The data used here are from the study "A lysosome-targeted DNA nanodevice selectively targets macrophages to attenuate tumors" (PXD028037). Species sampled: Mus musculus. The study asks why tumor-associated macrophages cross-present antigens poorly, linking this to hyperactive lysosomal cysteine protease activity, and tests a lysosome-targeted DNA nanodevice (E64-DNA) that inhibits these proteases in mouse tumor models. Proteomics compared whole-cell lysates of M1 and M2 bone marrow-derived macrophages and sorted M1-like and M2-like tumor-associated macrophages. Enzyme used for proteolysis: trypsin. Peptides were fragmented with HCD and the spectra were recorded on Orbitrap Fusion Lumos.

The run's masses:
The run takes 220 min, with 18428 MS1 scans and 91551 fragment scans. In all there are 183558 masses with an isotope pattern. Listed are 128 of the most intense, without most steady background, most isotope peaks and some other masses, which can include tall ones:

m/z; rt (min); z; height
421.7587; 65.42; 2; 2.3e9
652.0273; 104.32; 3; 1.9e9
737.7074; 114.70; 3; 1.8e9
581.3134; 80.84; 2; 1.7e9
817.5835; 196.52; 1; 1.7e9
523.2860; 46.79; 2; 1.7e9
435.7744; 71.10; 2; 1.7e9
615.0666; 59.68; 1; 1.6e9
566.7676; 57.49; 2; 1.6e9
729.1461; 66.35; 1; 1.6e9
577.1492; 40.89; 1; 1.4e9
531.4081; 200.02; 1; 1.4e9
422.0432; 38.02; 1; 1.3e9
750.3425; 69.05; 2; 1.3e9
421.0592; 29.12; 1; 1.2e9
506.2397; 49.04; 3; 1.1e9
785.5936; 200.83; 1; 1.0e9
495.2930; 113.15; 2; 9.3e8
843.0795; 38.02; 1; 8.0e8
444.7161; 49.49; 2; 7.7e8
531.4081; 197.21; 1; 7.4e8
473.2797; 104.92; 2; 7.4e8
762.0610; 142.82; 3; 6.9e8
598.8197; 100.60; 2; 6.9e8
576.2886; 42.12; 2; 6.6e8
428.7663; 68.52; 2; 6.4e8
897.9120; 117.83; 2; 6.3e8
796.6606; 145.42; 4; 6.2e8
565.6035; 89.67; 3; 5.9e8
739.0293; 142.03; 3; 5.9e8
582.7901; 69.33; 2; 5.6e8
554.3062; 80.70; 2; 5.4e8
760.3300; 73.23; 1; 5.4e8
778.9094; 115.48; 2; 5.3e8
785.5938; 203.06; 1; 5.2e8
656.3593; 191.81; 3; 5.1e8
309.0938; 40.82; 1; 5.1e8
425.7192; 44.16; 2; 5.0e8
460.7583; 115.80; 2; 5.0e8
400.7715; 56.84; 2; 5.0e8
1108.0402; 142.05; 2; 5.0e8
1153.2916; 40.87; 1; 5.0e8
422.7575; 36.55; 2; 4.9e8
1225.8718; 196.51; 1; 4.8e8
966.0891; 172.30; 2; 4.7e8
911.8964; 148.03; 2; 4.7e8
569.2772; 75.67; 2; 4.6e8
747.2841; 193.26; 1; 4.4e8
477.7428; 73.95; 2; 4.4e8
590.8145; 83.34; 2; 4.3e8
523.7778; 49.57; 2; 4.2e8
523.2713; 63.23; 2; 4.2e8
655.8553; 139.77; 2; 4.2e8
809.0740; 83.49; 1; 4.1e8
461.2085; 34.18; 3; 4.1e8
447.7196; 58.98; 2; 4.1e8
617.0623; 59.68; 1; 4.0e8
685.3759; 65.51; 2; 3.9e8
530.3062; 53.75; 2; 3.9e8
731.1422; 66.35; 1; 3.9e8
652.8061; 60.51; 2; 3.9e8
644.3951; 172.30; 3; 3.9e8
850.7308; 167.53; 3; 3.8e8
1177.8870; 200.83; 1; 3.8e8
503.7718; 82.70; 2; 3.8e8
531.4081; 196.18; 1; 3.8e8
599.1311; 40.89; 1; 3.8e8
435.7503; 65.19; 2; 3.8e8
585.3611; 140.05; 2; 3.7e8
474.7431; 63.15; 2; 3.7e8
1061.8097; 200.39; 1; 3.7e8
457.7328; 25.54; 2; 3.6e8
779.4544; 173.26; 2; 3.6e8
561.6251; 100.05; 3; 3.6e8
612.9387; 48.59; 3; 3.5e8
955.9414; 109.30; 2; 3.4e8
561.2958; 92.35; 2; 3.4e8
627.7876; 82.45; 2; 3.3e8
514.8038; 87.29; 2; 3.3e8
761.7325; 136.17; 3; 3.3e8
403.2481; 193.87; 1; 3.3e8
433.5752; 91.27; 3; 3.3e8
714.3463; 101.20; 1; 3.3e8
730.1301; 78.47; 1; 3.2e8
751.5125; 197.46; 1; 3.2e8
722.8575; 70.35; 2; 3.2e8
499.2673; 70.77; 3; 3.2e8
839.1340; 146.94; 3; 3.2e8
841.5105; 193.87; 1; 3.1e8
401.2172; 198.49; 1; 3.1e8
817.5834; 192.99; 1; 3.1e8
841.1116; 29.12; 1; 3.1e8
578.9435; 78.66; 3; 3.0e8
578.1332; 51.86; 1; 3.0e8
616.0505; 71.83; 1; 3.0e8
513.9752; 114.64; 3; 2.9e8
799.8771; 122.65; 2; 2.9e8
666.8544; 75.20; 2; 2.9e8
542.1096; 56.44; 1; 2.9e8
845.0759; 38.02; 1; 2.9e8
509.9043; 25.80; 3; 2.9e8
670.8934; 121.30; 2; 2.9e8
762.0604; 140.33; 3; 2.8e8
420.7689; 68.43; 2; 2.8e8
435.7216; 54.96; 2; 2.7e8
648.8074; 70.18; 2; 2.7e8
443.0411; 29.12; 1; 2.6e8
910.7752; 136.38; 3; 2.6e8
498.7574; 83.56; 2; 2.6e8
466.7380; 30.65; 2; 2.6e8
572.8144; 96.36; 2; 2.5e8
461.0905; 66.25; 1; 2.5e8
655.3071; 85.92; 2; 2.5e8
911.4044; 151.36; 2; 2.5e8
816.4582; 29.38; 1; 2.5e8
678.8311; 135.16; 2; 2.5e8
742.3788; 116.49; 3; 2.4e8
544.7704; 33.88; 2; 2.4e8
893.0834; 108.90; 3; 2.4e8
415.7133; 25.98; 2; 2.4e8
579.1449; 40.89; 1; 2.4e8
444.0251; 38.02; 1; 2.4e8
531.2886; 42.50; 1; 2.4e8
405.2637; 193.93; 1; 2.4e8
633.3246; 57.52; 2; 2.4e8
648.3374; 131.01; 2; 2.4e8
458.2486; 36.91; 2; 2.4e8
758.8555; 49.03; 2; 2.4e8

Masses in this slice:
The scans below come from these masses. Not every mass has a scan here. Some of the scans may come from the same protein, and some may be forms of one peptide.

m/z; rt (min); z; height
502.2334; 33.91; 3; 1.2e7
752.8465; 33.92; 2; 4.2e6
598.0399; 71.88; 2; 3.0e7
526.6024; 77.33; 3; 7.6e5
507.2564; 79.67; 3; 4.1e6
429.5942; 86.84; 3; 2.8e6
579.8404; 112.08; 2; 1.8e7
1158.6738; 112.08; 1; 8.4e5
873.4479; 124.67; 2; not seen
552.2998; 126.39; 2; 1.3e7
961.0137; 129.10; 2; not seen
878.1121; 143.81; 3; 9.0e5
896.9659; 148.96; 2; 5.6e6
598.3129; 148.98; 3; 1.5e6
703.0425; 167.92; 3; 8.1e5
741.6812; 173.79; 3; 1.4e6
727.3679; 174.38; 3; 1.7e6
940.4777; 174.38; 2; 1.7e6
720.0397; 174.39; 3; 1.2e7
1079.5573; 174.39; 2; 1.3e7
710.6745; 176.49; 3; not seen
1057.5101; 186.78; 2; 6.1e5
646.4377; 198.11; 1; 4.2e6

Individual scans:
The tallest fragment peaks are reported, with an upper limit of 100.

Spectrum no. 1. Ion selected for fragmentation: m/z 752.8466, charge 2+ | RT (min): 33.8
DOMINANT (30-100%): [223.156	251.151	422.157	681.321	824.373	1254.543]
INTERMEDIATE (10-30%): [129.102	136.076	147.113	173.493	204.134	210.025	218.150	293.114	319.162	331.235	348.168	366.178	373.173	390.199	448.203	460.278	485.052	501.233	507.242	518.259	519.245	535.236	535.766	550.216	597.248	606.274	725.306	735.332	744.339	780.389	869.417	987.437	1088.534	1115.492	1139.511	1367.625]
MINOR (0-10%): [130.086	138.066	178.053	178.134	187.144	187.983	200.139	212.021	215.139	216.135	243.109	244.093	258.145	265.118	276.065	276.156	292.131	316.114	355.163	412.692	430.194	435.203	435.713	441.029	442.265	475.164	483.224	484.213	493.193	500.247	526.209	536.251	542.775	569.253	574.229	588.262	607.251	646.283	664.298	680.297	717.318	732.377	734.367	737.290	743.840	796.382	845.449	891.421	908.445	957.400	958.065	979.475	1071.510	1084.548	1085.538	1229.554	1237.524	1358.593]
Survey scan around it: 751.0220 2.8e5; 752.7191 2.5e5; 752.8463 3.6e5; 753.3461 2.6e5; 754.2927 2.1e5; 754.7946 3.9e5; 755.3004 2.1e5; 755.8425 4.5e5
Peak labels:
mz,ion
147.113,y1 +K
276.156,y2 +E
390.199,y3 +N
518.259,y4 +Q
681.321,y5 +Y
780.389,y6 +V
908.445,y7 +Q
979.475,y8 +A
1139.511,y9 +C[Carbamidomethyl]
1254.543,y10 +D
1367.625,y11 +I
251.151,b2 +HI
366.178,b3 +D
526.209,b4 +C[Carbamidomethyl]
597.248,b5 +A
725.306,b6 +Q
824.373,b7 +V
412.692,b7^2
987.437,b8 +Y
1115.492,b9 +Q
1358.593,b11 +NE
129.102,y1-H2O
130.086,y1-NH3
258.145,y2-H2O
373.173,y3-NH3
500.247,y4-H2O
501.233,y4-NH3
664.298,y5-NH3
891.421,y7-NH3
1237.524,y10-NH3
348.168,b3-H2O
606.274,b10-H2O^2
223.156,a2
569.253,a5
796.382,a7
743.840,parent-H2O^2
744.339,parent-NH3^2
243.109,int. QN
244.093,int. NE
276.065,int. DC[Carbamidomethyl]
292.131,int. YQ
475.164,int. DC[Carbamidomethyl]AQ
136.076,Imm-Y
ID: HIDC[Carbamidomethyl]AQVYQNEK - almost certain

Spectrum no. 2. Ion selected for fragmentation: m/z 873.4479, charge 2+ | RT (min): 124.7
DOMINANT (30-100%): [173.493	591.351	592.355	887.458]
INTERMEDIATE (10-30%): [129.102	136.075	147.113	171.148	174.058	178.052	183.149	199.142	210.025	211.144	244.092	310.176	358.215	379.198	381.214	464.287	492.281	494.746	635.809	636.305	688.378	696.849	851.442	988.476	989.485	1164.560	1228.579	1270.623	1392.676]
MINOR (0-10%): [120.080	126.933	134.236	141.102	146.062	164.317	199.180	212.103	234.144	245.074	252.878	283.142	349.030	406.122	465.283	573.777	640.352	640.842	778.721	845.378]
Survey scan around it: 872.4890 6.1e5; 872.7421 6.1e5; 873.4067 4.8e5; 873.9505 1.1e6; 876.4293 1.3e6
Peak labels: no ion series assigned
ID: unassigned

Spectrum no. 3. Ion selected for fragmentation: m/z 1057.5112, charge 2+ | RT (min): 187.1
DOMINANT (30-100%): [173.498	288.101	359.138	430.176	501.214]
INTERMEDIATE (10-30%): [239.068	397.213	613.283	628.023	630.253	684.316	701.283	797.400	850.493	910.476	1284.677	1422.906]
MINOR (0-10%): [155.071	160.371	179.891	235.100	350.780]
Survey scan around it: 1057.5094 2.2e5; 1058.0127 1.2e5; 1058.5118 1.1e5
Peak labels:
mz,ion
397.213,y3 +SYK
613.283,y5 +TD
684.316,y6 +A
797.400,y7 +L
910.476,y8 +L
1284.677,y11 +FNI
288.101,b2 +[Acetyl]-MN
359.138,b3 +A
430.176,b4 +A
501.214,b5 +A
630.253,b6 +E
701.283,b7 +A
ID: [Acetyl]-MNAAAEAEFNILLATDSYK - almost certain

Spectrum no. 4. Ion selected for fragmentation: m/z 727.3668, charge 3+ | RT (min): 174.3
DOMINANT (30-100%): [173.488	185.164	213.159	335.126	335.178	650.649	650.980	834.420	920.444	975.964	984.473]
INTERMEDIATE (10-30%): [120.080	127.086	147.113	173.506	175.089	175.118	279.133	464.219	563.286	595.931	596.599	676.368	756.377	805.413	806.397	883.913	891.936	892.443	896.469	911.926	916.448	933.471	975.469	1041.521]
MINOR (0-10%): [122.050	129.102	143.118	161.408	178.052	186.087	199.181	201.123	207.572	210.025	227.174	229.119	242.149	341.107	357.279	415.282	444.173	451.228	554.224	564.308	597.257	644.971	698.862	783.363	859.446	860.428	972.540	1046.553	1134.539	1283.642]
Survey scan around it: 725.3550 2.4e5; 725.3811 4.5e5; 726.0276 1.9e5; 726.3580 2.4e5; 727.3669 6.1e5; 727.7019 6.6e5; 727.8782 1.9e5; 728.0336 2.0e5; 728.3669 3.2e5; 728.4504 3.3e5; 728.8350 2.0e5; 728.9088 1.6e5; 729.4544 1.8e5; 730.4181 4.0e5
Peak labels: no ion series assigned
ID: no confident match

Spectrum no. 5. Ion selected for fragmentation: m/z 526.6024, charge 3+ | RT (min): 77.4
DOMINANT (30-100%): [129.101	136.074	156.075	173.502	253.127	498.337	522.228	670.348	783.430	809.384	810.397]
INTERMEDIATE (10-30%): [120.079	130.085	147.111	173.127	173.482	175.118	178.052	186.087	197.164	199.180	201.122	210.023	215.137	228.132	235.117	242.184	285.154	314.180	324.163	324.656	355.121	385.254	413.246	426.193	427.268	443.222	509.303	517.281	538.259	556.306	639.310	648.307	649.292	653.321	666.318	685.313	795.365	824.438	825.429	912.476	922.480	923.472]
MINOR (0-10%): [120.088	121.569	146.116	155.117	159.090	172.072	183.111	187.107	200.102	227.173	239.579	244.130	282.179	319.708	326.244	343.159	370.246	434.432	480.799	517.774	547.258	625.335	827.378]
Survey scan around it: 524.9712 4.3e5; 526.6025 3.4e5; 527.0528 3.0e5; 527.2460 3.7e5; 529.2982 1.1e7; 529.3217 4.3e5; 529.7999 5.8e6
Peak labels:
mz,ion
156.075,y1 +H
253.127,y2 +P
324.163,y3 +A
538.259,y5 +DV
666.318,y6 +Q
795.365,y7 +E
244.130,b2 +KN[Deamidated]
443.222,b4 +AQ
556.306,b5 +L
670.348,b6 +N
783.430,b7 +I
912.476,b8 +E
235.117,y2-H2O
648.307,y6-H2O
649.292,y6-NH3
324.656,y6-H2O^2
426.193,b4-NH3
653.321,b6-NH3
343.159,int. QDV
ID: KN[Deamidated]AQLNIEQDVAPH - highly likely; or KNAQ[Deamidated]LNIEQDVAPH - less likely
Positional isomers that this scan does not fully resolve.

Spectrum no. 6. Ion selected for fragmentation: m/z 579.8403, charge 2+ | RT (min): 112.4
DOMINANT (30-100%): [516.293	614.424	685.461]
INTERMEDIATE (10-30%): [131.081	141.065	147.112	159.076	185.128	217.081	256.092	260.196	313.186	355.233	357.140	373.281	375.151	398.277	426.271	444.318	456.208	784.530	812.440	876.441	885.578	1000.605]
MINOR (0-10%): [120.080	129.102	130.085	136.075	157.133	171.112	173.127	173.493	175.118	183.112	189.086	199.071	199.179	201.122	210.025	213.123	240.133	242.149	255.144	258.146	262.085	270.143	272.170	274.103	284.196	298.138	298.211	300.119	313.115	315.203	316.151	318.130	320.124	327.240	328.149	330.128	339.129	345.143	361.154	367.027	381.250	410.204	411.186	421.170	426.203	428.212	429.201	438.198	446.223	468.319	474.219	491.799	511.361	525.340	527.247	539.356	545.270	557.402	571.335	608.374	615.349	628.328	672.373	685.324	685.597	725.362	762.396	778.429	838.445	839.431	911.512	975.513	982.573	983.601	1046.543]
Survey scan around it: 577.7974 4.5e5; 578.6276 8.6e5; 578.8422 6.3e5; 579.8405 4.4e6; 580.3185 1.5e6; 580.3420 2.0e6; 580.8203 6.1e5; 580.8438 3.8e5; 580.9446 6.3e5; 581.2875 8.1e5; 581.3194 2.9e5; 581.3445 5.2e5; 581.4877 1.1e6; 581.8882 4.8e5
Peak labels:
mz,ion
147.112,y1 +K
260.196,y2 +I
373.281,y3 +L
444.318,y4 +A
557.402,y5 +I
614.424,y6 +G
685.461,y7 +A
784.530,y8 +V
885.578,y9 +T
1000.605,y10 +D
159.076,b2 +GT
274.103,b3 +D
375.151,b4 +T
474.219,b5 +V
129.102,y1-H2O
130.085,y1-NH3
491.799,y10-H2O^2
141.065,b2-H2O
256.092,b3-H2O
357.140,b4-H2O
456.208,b5-H2O
527.247,b6-H2O
131.081,a2
446.223,a5
157.133,int. IA-CO
171.112,int. VA
173.127,int. TV-CO
183.112,int. TV-H2O
185.128,int. IA
189.086,int. TD-CO
199.071,int. TD-H2O
201.122,int. TV
217.081,int. TD
242.149,int. AGI
298.138,int. DTV-H2O
298.211,int. IAL
300.119,int. TDT-H2O
313.186,int. AGIA
316.151,int. DTV
318.130,int. TDT
355.233,int. GIAL
ID: GTDTVAGIALIK - almost certain

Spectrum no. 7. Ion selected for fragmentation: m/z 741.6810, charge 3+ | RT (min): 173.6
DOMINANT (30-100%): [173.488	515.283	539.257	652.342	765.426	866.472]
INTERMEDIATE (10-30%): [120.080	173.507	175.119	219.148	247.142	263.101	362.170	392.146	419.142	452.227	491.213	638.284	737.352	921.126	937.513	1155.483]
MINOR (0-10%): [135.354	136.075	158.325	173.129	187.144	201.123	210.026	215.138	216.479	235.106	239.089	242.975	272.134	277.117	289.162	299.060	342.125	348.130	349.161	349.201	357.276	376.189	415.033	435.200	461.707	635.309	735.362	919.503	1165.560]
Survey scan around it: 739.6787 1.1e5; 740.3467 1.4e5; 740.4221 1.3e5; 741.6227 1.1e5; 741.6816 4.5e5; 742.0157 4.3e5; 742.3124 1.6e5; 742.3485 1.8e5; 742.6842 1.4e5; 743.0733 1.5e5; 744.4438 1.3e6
Peak labels:
mz,ion
175.119,y1 +R
289.162,y2 +N
452.227,y3 +Y
539.257,y4 +S
652.342,y5 +L
765.426,y6 +L
866.472,y7 +T
937.513,y8 +A
247.142,b2 +VF
362.170,b3 +D
638.284,b5 +FE
737.352,b6 +V
1155.483,b10
272.134,y2-NH3
435.200,y3-NH3
635.309,y5-NH3
919.503,y8-H2O
1165.560,y10-H2O
219.148,a2
173.129,int. LS-CO
187.144,int. TL-CO
201.123,int. LS
215.138,int. TL
235.106,int. FD-CO
263.101,int. FD
277.117,int. FE
376.189,int. FEV
392.146,int. DFE
419.142,int. SSED
491.213,int. DFEV
120.080,Imm-F
136.075,Imm-Y
ID: VFDFEVSSEDMATLLSYNR - almost certain

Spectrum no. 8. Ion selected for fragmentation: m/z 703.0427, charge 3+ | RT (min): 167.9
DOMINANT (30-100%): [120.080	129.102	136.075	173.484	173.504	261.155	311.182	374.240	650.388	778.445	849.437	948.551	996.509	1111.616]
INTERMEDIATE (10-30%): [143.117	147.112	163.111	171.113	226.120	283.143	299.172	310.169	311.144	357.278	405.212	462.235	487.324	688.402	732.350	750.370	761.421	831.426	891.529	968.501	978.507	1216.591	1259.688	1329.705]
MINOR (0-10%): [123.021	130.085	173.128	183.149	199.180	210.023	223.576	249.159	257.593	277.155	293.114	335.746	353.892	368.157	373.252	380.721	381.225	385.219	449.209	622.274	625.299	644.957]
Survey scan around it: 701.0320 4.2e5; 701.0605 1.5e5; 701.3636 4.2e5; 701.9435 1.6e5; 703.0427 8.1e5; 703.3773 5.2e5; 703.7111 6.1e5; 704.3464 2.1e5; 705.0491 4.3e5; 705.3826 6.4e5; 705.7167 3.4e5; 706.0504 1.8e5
Peak labels:
mz,ion
147.112,y1 +K
261.155,y2 +N
374.240,y3 +L
487.324,y4 +I
650.388,y5 +Y
778.445,y6 +Q
891.529,y7 +L
948.551,y8 +G
1111.616,y9 +Y
750.370,b6
849.437,b7 +V
996.509,b8 +F
1216.591,b10 +YG
129.102,y1-H2O
130.085,y1-NH3
761.421,y6-NH3
732.350,b6-H2O
831.426,b7-H2O
143.117,int. GL-CO
171.113,int. GL
249.159,int. YI-CO
277.155,int. YI
293.114,int. YE
299.172,int. GLQ
405.212,int. LQY
462.235,int. YGLQ
120.080,Imm-F
136.075,Imm-Y
ID: VKYEETVFYGLQYILNK - almost certain

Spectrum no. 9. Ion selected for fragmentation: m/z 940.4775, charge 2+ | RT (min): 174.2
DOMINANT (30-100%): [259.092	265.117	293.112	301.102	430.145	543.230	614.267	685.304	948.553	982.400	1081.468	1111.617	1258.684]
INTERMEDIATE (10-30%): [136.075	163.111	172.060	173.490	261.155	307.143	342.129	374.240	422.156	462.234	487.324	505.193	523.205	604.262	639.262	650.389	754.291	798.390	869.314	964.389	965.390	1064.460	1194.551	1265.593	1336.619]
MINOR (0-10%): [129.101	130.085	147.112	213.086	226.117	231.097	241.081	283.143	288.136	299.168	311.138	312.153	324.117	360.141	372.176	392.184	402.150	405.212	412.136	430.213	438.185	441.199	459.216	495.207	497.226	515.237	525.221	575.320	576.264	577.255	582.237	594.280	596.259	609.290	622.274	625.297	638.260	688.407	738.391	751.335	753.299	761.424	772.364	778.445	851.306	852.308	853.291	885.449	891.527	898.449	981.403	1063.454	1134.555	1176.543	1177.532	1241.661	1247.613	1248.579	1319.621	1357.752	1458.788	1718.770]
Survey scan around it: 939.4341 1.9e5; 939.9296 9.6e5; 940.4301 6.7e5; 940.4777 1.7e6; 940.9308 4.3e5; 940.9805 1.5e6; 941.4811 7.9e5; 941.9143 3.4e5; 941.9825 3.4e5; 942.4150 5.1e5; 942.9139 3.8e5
Relative to scan 8, the neutral mass is about 227.17 Da lighter. Shared peaks include that scan's y2, y3, y4, y5, y6, y7, y8 and y9. Shifted by that mass: scan 8's b6 to 523.205 (b4 here), b7 to 622.274 (b5 here).
Peak labels:
mz,ion
147.112,y1 +K
261.155,y2 +N
374.240,y3 +L
487.324,y4 +I
650.389,y5 +Y
778.445,y6 +Q
891.527,y7 +L
948.553,y8 +G
1111.617,y9 +Y
1258.684,y10 +F
1357.752,y11 +V
1458.788,y12 +T
293.112,b2 +YE
422.156,b3 +E
523.205,b4 +T
622.274,b5 +V
129.101,y1-H2O
130.085,y1-NH3
761.424,y6-NH3
1241.661,y10-NH3
505.193,b4-H2O
604.262,b5-H2O
751.335,b6-H2O
265.117,a2
495.207,a4
594.280,a5
342.129,int. EET-H2O
360.141,int. EET
405.212,int. LQY
462.234,int. YGLQ
136.075,Imm-Y
ID: YEETVFYGLQYILNK - almost certain

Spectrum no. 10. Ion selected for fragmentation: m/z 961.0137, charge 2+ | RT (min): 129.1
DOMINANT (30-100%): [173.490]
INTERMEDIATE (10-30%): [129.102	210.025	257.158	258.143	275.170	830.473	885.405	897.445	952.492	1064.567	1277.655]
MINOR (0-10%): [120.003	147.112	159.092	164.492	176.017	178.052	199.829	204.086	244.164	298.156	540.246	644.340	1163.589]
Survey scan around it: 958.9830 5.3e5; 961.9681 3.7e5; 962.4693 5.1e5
Peak labels:
mz,ion
147.112,y1 +K
275.170,y2 +Q
830.473,y9
1064.567,y11 +SF
644.340,b5
129.102,y1-H2O
257.158,y2-H2O
258.143,y2-NH3
298.156,b2-NH3
952.492,parent-NH3^2
159.092,Imm-W
ID: KWSIENVSFGSGGALLQK - highly likely

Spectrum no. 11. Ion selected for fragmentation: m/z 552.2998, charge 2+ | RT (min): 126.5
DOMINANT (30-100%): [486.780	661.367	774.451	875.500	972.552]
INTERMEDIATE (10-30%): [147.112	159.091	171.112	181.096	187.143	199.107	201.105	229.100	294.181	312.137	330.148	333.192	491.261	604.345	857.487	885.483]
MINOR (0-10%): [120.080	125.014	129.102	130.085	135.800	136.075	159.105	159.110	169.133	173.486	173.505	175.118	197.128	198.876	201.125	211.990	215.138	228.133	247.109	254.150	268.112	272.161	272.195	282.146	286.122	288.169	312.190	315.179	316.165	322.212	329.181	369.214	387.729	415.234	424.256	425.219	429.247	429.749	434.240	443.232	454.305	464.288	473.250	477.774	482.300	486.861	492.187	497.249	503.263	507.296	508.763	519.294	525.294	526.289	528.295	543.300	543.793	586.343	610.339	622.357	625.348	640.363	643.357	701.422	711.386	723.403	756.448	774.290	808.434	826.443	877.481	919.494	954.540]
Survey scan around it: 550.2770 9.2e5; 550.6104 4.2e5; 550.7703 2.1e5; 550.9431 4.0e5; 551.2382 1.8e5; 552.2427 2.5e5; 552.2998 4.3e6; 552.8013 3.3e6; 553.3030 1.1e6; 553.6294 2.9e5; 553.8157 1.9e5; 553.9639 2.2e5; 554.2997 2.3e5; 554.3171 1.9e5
Peak labels:
mz,ion
147.112,y1 +K
333.192,y2 +W
434.240,y3 +T
491.261,y4 +G
604.345,y5 +L
661.367,y6 +G
774.451,y7 +L
387.729,y7^2
875.500,y8 +T
972.552,y9 +P
486.780,y9^2
229.100,b2 +MP
330.148,b3 +T
443.232,b4 +L
129.102,y1-H2O
130.085,y1-NH3
315.179,y2-H2O
316.165,y2-NH3
473.250,y4-H2O
643.357,y6-H2O
857.487,y8-H2O
429.247,y8-H2O^2
954.540,y9-H2O
477.774,y9-H2O^2
312.137,b3-H2O
425.219,b4-H2O
201.105,a2
415.234,a4
543.300,parent-H2O^2
171.112,int. LG
181.096,int. PT-H2O
187.143,int. TL-CO
197.128,int. TL-H2O
199.107,int. PT
215.138,int. TL
228.133,int. GLG
254.150,int. TLG-H2O
272.161,int. TLG
294.181,int. PTL-H2O
312.190,int. PTL
329.181,int. GLGT
369.214,int. PTLG
482.300,int. PTLGL
159.091,Imm-W
429.749,y8-H2O^2 isotope
ID: MPTLGLGTWK - almost certain

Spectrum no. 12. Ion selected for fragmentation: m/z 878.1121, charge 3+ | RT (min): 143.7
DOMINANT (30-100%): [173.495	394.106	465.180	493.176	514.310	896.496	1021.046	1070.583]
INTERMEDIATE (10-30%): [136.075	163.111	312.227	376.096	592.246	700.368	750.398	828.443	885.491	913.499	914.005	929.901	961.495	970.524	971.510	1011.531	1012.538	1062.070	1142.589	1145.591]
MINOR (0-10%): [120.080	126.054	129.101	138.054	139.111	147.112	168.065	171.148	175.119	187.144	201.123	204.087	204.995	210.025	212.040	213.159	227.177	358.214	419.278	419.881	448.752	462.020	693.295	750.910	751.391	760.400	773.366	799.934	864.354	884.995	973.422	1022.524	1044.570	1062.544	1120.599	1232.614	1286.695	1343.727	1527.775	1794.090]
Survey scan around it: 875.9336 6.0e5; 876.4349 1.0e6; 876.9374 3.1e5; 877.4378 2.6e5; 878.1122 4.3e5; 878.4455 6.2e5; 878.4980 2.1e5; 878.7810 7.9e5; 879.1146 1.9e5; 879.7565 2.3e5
Peak labels:
mz,ion
175.119,y1 +R
514.310,y4 +PNK
700.368,y6 +AD
896.496,y8 +PV
448.752,y8^2
1011.531,y9 +D
1286.695,y11 +FK
750.398,y13^2 +NV
799.934,y14^2 +V
828.443,y15^2 +G
884.995,y16^2 +L
913.499,y17^2 +G
970.524,y18^2 +N
1021.046,y19^2 +T
1070.583,y20^2 +V
394.106,b3 +C[Pyro-carbamidomethyl]SY
493.176,b4 +V
592.246,b5 +V
693.295,b6 +T
864.354,b8 +NG
1012.538,y19-NH3^2
1062.070,y20-NH3^2
376.096,b3-H2O
465.180,a4
201.123,int. VT
120.080,Imm-F
136.075,Imm-Y
885.491,y16^2 isotope
914.005,y17^2 isotope
ID: C[Pyro-carbamidomethyl]SYVVTNGLGVNVFKDPVADPNKR - more likely than not

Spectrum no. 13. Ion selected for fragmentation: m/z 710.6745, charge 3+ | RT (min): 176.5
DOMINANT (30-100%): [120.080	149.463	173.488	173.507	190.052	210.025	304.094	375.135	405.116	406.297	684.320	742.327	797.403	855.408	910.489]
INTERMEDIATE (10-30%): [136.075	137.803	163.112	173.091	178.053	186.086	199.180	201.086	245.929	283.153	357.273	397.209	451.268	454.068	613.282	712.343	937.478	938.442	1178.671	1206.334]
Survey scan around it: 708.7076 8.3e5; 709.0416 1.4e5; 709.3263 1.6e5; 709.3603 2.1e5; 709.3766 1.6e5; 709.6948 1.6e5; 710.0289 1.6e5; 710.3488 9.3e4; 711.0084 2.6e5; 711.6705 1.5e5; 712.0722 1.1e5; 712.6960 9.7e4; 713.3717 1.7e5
Relative to scan 3, the neutral mass is about 15.99 Da heavier. The peaks in common include scan 3's y3, y5, y6, y7 and y8. Moved by the same mass: that scan's b2 to 304.094, b3 to 375.135.
Peak labels:
mz,ion
397.209,y3 +SYK
613.282,y5 +TD
684.320,y6 +A
797.403,y7 +L
910.489,y8 +L
190.052,b1 +[Acetyl]-M[Oxidation]
304.094,b2 +N
375.135,b3 +A
120.080,Imm-F
136.075,Imm-Y
ID: [Acetyl]-M[Oxidation]NAAAEAEFNILLATDSYK - highly likely

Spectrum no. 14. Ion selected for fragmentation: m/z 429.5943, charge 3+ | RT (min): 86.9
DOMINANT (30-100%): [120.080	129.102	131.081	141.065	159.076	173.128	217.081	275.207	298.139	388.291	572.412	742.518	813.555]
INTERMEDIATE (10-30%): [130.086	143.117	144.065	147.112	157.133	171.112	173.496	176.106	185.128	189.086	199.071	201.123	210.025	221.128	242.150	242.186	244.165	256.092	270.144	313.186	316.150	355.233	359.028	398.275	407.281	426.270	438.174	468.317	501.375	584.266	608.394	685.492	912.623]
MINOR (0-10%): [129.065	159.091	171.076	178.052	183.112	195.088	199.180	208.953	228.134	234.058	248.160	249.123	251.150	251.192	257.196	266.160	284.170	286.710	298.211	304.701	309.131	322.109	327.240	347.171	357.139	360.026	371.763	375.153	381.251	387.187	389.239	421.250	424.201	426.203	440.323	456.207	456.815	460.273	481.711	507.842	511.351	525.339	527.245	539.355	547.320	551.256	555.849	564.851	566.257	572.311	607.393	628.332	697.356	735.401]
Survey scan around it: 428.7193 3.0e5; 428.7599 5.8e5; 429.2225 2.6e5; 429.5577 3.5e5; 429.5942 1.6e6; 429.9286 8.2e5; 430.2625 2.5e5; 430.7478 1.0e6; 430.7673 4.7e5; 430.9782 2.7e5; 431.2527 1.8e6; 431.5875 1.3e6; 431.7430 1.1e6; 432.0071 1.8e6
Against scan 6, this peptide measures about 128.10 Da heavier. Recurring here: that scan's b2, b4 and y1. Shifted by that mass: scan 6's y2 to 388.291 (y3 here), y3 to 501.375 (y4 here), y4 to 572.412 (y5 here), y5 to 685.492 (y6 here), y6 to 742.518 (y7 here).
Peak labels:
mz,ion
147.112,y1 +K
275.207,y2 +K
388.291,y3 +I
501.375,y4 +L
251.192,y4^2
572.412,y5 +A
286.710,y5^2
685.492,y6 +I
742.518,y7 +G
371.763,y7^2
813.555,y8 +A
407.281,y8^2
912.623,y9 +V
456.815,y9^2
564.851,y11^2 +DT
159.076,b2 +GT
375.153,b4 +DT
129.102,y1-H2O
130.086,y1-NH3
257.196,y2-H2O
555.849,y11-H2O^2
141.065,b2-H2O
256.092,b3-H2O
357.139,b4-H2O
456.207,b5-H2O
527.245,b6-H2O
584.266,b7-H2O
697.356,b8-H2O
131.081,a2
129.065,int. AG
143.117,int. VA-CO
157.133,int. IA-CO
171.112,int. VA
173.128,int. TV-CO
183.112,int. TV-H2O
185.128,int. IA
189.086,int. TD-CO
199.071,int. TD-H2O
201.123,int. TV
217.081,int. TD
228.134,int. VAG
242.150,int. AGI
242.186,int. IK
298.139,int. DTV-H2O
298.211,int. IAL
313.186,int. AGIA
316.150,int. DTV
355.233,int. GIAL
387.187,int. DTVA
ID: GTDTVAGIALIKK - almost certain

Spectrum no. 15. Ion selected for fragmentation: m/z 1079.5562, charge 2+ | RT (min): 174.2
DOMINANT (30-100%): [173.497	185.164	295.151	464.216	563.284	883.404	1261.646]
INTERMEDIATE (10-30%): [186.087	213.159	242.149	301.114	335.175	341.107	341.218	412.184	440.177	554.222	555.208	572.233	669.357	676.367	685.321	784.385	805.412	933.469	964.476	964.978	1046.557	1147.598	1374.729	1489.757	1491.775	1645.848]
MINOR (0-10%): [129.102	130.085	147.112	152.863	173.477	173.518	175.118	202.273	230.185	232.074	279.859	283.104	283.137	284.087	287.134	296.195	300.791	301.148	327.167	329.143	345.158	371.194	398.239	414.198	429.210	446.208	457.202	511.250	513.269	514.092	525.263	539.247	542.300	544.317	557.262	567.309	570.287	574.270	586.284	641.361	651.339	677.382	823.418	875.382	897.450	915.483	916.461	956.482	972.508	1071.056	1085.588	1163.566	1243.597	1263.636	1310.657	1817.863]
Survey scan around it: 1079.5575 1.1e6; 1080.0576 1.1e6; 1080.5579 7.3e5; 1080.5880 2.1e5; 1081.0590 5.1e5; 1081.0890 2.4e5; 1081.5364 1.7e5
Peak labels:
mz,ion
147.112,y1 +K
335.175,y3 +GM
464.216,y4 +E
563.284,y5 +V
676.367,y6 +I
805.412,y7 +E
933.469,y8 +Q
1046.557,y9 +L
1147.598,y10 +T
1261.646,y11 +N
1374.729,y12 +I
1489.757,y13 +D
1645.848,y15 +GV
823.418,y15^2
213.159,b2 +VI
341.218,b3 +Q
398.239,b4 +G
513.269,b5 +D
570.287,b6 +G
669.357,b7 +V
784.385,b8 +D
129.102,y1-H2O
130.085,y1-NH3
446.208,y4-H2O
964.476,y18-H2O^2
651.339,b7-H2O
185.164,a2
641.361,a7
186.087,int. QG
242.149,int. IQ
301.114,int. QGD
329.143,int. GDGV
371.194,int. LQE
414.198,int. IQGD
964.978,y18-H2O^2 isotope
ID: VIQGDGVDINTLQEIVEGMK - almost certain

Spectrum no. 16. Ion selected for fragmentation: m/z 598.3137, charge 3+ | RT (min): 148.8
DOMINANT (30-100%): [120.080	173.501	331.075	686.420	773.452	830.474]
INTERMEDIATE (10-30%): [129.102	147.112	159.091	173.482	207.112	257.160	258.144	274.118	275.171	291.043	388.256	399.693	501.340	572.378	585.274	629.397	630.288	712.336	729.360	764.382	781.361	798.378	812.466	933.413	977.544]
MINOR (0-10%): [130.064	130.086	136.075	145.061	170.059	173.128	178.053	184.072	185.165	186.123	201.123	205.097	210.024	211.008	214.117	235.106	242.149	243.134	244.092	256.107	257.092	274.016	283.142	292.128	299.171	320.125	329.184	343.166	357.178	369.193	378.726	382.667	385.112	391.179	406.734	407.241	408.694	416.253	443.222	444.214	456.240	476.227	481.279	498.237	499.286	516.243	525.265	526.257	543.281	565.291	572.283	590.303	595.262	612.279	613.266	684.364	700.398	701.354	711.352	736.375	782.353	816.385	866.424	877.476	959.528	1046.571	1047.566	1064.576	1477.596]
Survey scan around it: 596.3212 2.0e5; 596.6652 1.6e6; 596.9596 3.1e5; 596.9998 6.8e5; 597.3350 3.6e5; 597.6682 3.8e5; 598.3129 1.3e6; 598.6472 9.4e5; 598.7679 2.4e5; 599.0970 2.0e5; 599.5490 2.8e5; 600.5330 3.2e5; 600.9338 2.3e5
Relative to scan 10, this peptide measures about 128.09 Da lighter. Shared peaks include that scan's y1, y2, y9 and y11. Shifted by that mass: that scan's b5 to 516.243 (b4 here).
Peak labels:
mz,ion
147.112,y1 +K
275.171,y2 +Q
388.256,y3 +L
501.340,y4 +L
572.378,y5 +A
629.397,y6 +G
686.420,y7 +G
773.452,y8 +S
830.474,y9 +G
977.544,y10 +F
1064.576,y11 +S
274.118,b2 +WS
516.243,b4 +IE
630.288,b5 +N
729.360,b6 +V
816.385,b7 +S
129.102,y1-H2O
130.086,y1-NH3
257.160,y2-H2O
258.144,y2-NH3
812.466,y9-H2O
406.734,y9-H2O^2
959.528,y10-H2O
1046.571,y11-H2O
256.107,b2-H2O
369.193,b3-H2O
498.237,b4-H2O
612.279,b5-H2O
613.266,b5-NH3
711.352,b6-H2O
712.336,b6-NH3
798.378,b7-H2O
145.061,int. GS
173.128,int. SI-CO
186.123,int. NV-CO
201.123,int. SI
205.097,int. FG
207.112,int. SF-CO
214.117,int. NV
235.106,int. SF
242.149,int. LQ
243.134,int. IE
244.092,int. EN
292.128,int. SFG
299.171,int. GGAL
357.178,int. IEN
120.080,Imm-F
159.091,Imm-W
1047.566,y11-H2O isotope
ID: WSIENVSFGSGGALLQK - almost certain

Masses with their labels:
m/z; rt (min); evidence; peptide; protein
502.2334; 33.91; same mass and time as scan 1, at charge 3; HIDC[Carbamidomethyl]AQVYQNEK; Akr1b1
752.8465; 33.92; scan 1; HIDC[Carbamidomethyl]AQVYQNEK; Akr1b1
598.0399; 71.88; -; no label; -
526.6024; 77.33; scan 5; KN[Deamidated]AQLNIEQDVAPH (site uncertain); Nampt
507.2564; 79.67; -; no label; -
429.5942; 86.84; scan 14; GTDTVAGIALIKK; Nampt
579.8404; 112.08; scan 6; GTDTVAGIALIK; Nampt
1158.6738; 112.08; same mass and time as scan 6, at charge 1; GTDTVAGIALIK; Nampt
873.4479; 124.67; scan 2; no label; -
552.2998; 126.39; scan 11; MPTLGLGTWK; Akr1b1
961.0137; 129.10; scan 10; KWSIENVSFGSGGALLQK; Nampt
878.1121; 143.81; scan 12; C[Pyro-carbamidomethyl]SYVVTNGLGVNVFKDPVADPNKR (uncertain); Nampt, if the peptide is right
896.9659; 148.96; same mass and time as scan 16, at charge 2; WSIENVSFGSGGALLQK; Nampt
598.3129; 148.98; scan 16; WSIENVSFGSGGALLQK; Nampt
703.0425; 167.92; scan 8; VKYEETVFYGLQYILNK; Nampt
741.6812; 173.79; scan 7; VFDFEVSSEDMATLLSYNR; Akr1b1
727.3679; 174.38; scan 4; no label; -
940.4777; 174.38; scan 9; YEETVFYGLQYILNK; Nampt
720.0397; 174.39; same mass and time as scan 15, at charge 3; VIQGDGVDINTLQEIVEGMK; Nampt
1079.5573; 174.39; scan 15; VIQGDGVDINTLQEIVEGMK; Nampt
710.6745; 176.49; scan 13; [Acetyl]-M[Oxidation]NAAAEAEFNILLATDSYK; Nampt
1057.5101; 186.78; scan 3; [Acetyl]-MNAAAEAEFNILLATDSYK; Nampt
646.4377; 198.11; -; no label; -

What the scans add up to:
- Scans 1, 7 and 11: 3 peptides of Aldo-keto reductase family 1 member B1 (Akr1b1, P45376). These scans cover residues 13-22, 42-53 and 276-294 of its 316 residues.
- Scans 3, 5, 6, 8, 9, 10, 13, 14, 15 and 16: 9 peptides of Nicotinamide phosphoribosyltransferase (Nampt, Q99KQ4). These scans cover residues 1-19, 52-68, 217-229, 350-369, 372-389 and 478-491 of its 491 residues. Scan 12 may belong here too.